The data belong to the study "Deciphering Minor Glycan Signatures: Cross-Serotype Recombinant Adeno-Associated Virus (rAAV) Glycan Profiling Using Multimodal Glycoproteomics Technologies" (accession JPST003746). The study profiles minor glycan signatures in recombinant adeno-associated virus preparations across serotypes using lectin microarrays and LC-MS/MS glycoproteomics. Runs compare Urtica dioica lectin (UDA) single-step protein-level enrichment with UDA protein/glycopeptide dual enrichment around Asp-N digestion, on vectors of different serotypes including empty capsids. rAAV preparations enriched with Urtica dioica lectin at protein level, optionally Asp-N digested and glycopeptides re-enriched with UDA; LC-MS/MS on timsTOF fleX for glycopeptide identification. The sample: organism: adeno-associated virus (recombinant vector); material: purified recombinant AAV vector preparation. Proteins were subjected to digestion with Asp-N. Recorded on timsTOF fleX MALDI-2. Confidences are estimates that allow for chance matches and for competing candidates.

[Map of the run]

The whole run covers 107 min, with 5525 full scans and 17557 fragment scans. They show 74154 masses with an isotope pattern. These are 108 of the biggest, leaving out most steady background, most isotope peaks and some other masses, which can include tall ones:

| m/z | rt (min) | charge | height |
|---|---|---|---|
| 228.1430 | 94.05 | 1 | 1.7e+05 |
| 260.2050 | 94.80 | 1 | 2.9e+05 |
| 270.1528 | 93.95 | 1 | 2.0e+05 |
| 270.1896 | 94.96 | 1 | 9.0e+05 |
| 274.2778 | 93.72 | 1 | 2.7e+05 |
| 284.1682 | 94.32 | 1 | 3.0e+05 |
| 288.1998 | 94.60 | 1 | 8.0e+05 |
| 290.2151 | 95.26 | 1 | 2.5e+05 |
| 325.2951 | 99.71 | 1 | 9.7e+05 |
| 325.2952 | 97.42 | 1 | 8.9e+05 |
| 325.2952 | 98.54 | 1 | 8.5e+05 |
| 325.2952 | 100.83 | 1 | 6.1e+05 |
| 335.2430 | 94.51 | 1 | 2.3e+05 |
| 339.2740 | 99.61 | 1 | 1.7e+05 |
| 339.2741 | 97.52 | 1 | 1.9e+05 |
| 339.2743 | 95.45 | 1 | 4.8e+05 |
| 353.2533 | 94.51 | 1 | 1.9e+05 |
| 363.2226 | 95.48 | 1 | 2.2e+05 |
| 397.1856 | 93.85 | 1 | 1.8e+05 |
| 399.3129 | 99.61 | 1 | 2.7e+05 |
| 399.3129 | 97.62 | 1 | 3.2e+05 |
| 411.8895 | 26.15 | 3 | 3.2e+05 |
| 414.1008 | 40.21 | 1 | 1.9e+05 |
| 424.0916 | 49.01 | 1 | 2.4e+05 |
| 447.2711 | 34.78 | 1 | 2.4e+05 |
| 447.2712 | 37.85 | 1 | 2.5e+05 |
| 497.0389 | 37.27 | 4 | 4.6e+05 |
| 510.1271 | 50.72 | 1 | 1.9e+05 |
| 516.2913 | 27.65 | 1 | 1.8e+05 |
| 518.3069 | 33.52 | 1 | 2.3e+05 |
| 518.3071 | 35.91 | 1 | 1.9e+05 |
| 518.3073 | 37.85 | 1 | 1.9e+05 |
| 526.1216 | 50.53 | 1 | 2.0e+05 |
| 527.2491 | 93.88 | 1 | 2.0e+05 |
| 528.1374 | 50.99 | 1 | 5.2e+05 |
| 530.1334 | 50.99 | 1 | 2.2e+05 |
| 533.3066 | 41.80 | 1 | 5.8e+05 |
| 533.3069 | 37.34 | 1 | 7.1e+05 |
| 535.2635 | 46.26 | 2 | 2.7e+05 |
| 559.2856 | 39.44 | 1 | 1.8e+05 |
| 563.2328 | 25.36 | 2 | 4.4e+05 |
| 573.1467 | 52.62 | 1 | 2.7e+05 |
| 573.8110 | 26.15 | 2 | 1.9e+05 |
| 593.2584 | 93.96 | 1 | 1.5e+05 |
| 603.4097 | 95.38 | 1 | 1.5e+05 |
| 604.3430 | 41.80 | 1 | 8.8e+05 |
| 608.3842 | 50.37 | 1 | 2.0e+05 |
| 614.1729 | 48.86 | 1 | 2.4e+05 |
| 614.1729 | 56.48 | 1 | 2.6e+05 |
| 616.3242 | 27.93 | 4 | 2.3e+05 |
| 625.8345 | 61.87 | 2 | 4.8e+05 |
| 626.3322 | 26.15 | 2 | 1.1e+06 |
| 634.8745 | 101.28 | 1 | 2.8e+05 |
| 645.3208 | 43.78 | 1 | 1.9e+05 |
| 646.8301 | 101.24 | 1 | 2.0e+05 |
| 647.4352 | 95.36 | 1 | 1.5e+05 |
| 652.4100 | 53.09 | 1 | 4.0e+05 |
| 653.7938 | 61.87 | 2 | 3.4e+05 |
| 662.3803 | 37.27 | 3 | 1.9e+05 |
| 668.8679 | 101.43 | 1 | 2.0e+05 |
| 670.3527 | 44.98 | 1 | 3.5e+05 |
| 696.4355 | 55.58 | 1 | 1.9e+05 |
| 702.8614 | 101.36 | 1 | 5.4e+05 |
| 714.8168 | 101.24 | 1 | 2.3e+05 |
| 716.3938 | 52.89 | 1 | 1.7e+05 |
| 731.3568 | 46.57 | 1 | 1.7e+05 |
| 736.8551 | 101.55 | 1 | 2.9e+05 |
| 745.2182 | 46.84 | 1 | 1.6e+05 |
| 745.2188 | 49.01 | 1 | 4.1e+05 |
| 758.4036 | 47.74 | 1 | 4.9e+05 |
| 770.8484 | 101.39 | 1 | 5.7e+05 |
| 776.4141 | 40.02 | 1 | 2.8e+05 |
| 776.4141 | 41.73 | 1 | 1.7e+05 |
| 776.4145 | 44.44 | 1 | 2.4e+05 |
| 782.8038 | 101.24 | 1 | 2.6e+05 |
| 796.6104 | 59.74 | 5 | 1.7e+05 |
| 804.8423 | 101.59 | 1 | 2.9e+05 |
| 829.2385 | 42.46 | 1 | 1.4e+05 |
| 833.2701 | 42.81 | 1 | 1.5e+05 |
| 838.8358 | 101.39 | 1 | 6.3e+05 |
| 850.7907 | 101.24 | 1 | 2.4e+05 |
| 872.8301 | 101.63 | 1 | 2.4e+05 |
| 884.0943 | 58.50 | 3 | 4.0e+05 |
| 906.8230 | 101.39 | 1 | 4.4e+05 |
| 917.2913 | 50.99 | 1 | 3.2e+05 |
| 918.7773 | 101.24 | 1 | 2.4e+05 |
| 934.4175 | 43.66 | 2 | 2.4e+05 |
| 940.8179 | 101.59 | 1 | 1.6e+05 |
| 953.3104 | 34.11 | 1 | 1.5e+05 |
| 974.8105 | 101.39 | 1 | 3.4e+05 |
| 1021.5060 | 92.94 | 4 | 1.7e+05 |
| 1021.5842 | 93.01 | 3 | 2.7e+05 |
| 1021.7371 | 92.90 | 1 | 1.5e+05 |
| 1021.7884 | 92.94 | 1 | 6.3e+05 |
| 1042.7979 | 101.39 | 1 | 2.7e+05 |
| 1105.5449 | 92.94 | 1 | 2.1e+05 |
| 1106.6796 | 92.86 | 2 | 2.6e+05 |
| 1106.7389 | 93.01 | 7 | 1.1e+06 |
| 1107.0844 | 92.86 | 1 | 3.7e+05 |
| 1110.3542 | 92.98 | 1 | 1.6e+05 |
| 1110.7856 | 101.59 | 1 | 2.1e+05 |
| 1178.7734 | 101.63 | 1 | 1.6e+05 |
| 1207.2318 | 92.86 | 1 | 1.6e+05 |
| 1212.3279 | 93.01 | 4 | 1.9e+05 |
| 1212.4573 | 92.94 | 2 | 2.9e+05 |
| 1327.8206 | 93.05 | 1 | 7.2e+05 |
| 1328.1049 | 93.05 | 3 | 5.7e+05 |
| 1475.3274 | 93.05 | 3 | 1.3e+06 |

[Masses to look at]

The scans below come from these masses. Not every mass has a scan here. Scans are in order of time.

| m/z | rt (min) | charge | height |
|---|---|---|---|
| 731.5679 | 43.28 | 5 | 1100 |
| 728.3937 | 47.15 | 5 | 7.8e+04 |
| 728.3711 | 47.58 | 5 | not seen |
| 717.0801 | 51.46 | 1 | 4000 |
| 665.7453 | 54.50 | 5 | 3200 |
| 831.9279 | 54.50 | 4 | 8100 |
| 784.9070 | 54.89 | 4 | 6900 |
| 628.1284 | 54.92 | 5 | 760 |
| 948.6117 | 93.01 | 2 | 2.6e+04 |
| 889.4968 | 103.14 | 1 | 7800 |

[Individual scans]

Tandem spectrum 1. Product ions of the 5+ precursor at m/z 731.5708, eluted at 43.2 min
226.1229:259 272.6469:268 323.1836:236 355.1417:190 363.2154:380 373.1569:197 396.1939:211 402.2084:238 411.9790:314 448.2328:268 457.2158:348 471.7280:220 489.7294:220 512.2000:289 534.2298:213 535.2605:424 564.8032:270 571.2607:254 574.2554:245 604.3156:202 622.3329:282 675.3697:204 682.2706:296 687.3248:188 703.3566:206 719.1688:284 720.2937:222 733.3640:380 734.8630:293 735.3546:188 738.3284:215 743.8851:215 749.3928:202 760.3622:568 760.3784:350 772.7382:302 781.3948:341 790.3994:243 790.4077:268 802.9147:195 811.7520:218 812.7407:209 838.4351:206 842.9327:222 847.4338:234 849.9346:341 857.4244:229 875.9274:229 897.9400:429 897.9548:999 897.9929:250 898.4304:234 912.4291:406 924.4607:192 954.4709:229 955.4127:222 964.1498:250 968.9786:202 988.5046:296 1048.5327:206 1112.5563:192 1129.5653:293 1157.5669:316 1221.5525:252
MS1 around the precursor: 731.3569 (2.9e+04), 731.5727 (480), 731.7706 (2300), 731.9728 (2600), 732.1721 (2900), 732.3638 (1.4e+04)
Explained peaks:
| m/z | ion |
|---|---|
| 897.9548 | y15++ |
| 535.2605 | b5+ |
| 363.2154 | a3+ |
| 760.3784 | b8+ |
| 1157.5669 | b12-CH4SO+ |
| 448.2328 | b4+ |
| 1221.5525 | b12+ |
| 811.7520 | y20+++ |
| 703.3566 | b7+ |
Candidates, best first: {"FSRGSPAGM[+15.9949]SVQPKNWLPGPC[+45.9877]YRQQRVSKTKT": "low, 50%", "FSRGSPAGMSVQPKNW[+15.9949]LPGPC[+45.9877]YRQQRVSKTKT": "very low, 5%", "another sequence or form": "low, 45%"}
These differ only in where the modification sits.

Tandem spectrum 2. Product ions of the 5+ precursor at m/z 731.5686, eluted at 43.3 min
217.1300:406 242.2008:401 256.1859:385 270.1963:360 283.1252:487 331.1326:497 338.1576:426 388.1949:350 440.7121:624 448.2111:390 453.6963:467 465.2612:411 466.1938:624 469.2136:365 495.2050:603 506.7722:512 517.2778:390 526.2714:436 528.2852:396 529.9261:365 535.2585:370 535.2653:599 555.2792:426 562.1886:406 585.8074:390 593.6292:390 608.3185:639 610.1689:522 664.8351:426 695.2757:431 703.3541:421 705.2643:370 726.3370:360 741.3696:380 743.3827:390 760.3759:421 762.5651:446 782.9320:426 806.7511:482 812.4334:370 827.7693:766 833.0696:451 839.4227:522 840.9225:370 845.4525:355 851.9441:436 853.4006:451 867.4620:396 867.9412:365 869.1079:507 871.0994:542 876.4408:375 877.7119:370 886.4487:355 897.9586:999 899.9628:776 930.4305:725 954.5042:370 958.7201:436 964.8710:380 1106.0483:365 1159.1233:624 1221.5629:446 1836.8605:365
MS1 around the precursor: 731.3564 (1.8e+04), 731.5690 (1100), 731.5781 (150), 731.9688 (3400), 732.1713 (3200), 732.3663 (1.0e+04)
Explained peaks:
| m/z | ion |
|---|---|
| 897.9586 | y15++ |
| 535.2653 | b5+ |
| 1221.5629 | b12+ |
| 703.3541 | b7+ |
| 760.3759 | b8+ |
| 840.9225 | y14-NH3++ |
| 954.5042 | y16++ |
Candidates, best first: {"FSRGSPAGM[+15.9949]SVQPKNWLPGPC[+45.9877]YRQQRVSKTKT": "low, 60%", "another sequence or form": "low, 40%"}

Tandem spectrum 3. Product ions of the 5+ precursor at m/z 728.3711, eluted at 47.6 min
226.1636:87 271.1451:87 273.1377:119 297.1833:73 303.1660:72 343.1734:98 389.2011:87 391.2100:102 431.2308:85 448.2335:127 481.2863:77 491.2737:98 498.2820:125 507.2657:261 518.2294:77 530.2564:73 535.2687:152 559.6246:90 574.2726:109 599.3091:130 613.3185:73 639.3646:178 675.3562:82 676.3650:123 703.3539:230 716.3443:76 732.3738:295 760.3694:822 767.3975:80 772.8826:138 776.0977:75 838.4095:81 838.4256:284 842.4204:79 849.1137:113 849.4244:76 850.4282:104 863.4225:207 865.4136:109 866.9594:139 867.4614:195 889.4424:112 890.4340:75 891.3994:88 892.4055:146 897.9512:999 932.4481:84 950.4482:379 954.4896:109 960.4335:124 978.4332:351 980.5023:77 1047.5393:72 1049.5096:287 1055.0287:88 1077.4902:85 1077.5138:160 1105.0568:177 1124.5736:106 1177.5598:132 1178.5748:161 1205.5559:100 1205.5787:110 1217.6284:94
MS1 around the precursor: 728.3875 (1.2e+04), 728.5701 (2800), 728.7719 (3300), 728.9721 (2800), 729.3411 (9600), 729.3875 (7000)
Explained peaks:
| m/z | ion |
|---|---|
| 897.9512 | y15++ |
| 760.3694 | b8+ |
| 950.4482 | a10+ |
| 978.4332 | b10+ |
| 732.3738 | a8+ |
| 507.2657 | a5+ |
| 703.3539 | b7+ |
| 863.4225 | a9+ |
| 1077.5138 | b11+ |
| 535.2687 | b5+ |
| 772.8826 | b15++ |
| 448.2335 | b4+ |
| 960.4335 | b10-H2O+ |
| 889.4424 | y15-NH3++ |
| 1205.5787 | b12+ |
| 954.4896 | y16++ |
| 391.2100 | b3+ |
| 343.1734 | b7-H2O++ |
| 891.3994 | b9+ |
| 675.3562 | a7+ |
| 518.2294 | b5-NH3+ |
| 849.4244 | y14++ |
| 530.2564 | b11-H2O++ |
| 1047.5393 | y17++ |
Candidates, best first: {"FSRGSPAGMSVQPKNWLPGPC[+45.9877]YRQQRVSKTKT": "fairly high, 90%"}

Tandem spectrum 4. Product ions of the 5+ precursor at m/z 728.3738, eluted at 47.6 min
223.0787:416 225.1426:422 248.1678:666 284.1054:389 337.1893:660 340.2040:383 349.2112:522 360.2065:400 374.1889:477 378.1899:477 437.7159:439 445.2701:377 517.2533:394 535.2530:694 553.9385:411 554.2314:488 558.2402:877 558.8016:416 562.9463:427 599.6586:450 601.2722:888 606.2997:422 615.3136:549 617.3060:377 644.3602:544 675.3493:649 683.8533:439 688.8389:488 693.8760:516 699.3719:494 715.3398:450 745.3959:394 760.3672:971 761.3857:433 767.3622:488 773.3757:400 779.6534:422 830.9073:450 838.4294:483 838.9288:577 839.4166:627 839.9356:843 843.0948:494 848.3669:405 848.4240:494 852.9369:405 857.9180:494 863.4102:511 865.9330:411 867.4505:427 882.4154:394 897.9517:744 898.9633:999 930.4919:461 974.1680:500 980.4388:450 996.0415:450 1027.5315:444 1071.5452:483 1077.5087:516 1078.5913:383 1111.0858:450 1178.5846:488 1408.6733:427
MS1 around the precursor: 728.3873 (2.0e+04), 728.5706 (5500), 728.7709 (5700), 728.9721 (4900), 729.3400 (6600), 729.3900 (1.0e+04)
The same precursor as scan 3 and at about the same time. Shared peaks include scan 3's b8+, b11+ and y15++.
Explained peaks:
| m/z | ion |
|---|---|
| 760.3672 | b8+ |
| 897.9517 | y15++ |
| 535.2530 | b5+ |
| 615.3136 | b17+++ |
| 349.2112 | y3+ |
| 1077.5087 | b11+ |
| 374.1889 | b3-NH3+ |
| 865.9330 | b16++ |
| 517.2533 | b5-H2O+ |
Candidates, best first: {"FSRGSPAGMSVQPKNWLPGPC[+45.9877]YRQQRVSKTKT": "low, 60%", "another sequence or form": "low, 40%"}

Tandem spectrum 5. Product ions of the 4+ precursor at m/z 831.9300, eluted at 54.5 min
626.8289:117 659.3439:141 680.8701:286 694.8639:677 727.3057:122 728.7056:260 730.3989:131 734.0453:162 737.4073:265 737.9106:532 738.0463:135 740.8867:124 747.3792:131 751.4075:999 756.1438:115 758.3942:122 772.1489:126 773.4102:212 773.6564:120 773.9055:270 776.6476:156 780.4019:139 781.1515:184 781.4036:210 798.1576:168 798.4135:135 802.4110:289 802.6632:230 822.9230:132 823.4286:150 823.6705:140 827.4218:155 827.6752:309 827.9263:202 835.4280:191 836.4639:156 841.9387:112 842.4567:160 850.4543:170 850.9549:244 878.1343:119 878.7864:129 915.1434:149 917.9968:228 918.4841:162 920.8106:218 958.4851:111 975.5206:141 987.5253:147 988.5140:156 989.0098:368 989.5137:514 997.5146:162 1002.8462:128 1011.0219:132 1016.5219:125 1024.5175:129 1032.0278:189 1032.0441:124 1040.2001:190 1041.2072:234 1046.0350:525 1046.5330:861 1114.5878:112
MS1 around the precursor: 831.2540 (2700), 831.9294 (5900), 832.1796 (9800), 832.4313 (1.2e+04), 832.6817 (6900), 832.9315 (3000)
Explained peaks:
| m/z | ion |
|---|---|
| 751.4075 | b13++ |
| 1046.5330 | b18++ isotope |
| 694.8639 | b12++ |
| 1046.0350 | b18++ |
| 989.5137 | b17++ isotope |
| 989.0098 | b17++ |
| 827.6752 | precursor-NH3++++ |
| 850.9549 | b15++ isotope |
| 920.8106 | b23+++ |
| 773.4102 | b7+ |
| 827.9263 | precursor-NH3++++ isotope |
| 835.4280 | b21+++ |
| 1040.2001 | b27+++ |
| 850.4543 | b15++ |
| 827.4218 | precursor-H2O++++ |
| 987.5253 | b25+++ |
| 659.3439 | b11++ |
| 1016.5219 | b26+++ |
| 878.1343 | b22+++ |
| 1114.5878 | b10-NH3+ |
| 841.9387 | b15-NH3++ |
Candidates, best first: {"DRVITTSTRTWALPTYNNHLYKQISSAST": "fairly high, 90%"}

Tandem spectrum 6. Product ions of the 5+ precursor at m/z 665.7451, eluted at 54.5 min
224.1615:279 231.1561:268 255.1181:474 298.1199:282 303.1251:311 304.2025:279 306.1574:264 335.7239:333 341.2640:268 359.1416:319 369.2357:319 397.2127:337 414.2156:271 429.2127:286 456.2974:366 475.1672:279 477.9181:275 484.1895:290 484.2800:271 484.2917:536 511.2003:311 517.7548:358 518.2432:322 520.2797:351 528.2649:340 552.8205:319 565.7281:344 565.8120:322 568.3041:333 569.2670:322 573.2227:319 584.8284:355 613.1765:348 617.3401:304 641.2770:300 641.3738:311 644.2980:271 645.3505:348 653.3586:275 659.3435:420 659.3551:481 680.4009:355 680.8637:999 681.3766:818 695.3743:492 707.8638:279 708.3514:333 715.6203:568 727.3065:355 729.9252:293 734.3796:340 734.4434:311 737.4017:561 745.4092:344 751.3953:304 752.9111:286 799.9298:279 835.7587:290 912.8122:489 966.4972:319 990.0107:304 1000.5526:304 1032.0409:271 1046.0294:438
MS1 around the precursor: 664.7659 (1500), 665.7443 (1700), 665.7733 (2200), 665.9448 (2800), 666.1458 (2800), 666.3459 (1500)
Same neutral mass as scan 5, in a different charge state and at about the same time. Shared peaks include that scan's b11++, b13++ and b18++.
Explained peaks:
| m/z | ion |
|---|---|
| 484.2917 | b4+ |
| 1046.0294 | b18++ |
| 659.3435 | b11++ |
| 568.3041 | b5-NH3+ |
| 966.4972 | y9-H2O+ |
| 751.3953 | b13++ |
| 429.2127 | b8-NH3++ |
| 799.9298 | b14++ |
Candidates, best first: {"DRVITTSTRTWALPTYNNHLYKQISSAST": "low, 60%", "another sequence or form": "low, 40%"}

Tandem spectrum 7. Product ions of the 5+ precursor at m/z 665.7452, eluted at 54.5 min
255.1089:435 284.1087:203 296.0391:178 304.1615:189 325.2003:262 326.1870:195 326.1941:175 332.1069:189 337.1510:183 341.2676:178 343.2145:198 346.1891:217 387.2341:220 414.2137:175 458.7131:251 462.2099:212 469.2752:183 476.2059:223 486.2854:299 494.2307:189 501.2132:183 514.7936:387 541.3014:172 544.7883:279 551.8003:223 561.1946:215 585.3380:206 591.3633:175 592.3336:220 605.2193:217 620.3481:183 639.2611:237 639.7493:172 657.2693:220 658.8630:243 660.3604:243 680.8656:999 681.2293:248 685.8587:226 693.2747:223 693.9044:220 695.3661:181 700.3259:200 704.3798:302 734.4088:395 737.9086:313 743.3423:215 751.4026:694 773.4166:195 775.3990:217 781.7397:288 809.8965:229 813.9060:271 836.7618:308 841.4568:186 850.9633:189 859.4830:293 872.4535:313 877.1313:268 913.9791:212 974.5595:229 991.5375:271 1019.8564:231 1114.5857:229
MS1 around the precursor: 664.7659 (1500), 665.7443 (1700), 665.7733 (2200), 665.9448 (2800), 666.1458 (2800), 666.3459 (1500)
Explained peaks: -
Candidates, best first: unknown

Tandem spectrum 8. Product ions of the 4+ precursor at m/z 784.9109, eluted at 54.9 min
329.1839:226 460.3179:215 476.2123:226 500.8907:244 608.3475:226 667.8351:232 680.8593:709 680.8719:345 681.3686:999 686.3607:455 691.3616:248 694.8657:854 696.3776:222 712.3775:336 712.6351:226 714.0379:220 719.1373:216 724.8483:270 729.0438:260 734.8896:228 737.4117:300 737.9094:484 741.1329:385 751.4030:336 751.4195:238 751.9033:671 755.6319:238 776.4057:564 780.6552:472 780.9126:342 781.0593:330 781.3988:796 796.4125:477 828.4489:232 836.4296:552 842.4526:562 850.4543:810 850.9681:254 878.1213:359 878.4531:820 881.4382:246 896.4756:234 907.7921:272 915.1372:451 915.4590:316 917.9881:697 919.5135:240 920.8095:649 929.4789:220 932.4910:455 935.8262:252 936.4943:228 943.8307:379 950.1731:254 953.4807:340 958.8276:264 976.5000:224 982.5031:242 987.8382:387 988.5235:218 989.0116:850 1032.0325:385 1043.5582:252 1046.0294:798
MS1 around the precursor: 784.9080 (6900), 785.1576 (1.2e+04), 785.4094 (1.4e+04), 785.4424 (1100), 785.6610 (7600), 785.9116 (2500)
Relative to scan 5, the neutral mass is about 188.08 Da lighter. The peaks in common include that scan's b12++, b13++, b15++, b17++, b18++, b22+++ and b23+++.
Explained peaks:
| m/z | ion |
|---|---|
| 694.8657 | b12++ |
| 989.0116 | b17++ |
| 878.4531 | b22+++ isotope |
| 850.4543 | b15++ |
| 1046.0294 | b18++ |
| 781.3988 | b20+++ isotope |
| 920.8095 | b23+++ |
| 796.4125 | y7+ |
| 780.6552 | precursor-NH3++++ |
| 686.3607 | b12-NH3++ |
| 878.1213 | b22+++ |
| 780.9126 | precursor-NH3++++ isotope |
| 751.4030 | b13++ |
| 781.0593 | b20+++ |
| 476.2123 | internal PTYN |
Candidates, best first: {"DRVITTSTRTWALPTYNNHLYKQISSA": "fairly high, 90%"}

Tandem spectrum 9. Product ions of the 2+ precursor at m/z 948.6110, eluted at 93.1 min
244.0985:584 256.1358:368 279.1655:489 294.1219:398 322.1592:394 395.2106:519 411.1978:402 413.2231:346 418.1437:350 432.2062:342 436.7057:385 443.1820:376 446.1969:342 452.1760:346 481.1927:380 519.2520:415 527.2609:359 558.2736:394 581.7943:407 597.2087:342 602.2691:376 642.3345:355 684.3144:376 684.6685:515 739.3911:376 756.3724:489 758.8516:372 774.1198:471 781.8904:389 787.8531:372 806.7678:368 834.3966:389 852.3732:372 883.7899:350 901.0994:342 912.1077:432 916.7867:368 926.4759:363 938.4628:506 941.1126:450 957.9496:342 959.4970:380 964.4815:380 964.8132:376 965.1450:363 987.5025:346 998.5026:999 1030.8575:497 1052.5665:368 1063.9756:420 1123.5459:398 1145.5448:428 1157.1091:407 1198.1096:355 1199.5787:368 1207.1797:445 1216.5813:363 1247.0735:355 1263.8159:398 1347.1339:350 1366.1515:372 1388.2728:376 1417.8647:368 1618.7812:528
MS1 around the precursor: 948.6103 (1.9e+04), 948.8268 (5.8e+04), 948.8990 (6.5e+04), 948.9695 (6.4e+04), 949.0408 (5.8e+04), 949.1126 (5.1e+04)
Explained peaks: -
Candidates, best first: none found

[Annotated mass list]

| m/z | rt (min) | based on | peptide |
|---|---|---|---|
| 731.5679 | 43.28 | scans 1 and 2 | FSRGSPAGM[+15.9949]SVQPKNWLPGPC[+45.9877]YRQQRVSKTKT (uncertain) |
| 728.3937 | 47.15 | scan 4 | FSRGSPAGMSVQPKNWLPGPC[+45.9877]YRQQRVSKTKT (uncertain) |
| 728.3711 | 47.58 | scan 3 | FSRGSPAGMSVQPKNWLPGPC[+45.9877]YRQQRVSKTKT |
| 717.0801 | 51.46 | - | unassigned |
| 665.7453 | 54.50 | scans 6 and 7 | DRVITTSTRTWALPTYNNHLYKQISSAST (uncertain) |
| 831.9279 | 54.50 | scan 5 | DRVITTSTRTWALPTYNNHLYKQISSAST |
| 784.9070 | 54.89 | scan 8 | DRVITTSTRTWALPTYNNHLYKQISSA |
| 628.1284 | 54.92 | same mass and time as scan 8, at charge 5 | DRVITTSTRTWALPTYNNHLYKQISSA |
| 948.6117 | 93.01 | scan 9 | unassigned |
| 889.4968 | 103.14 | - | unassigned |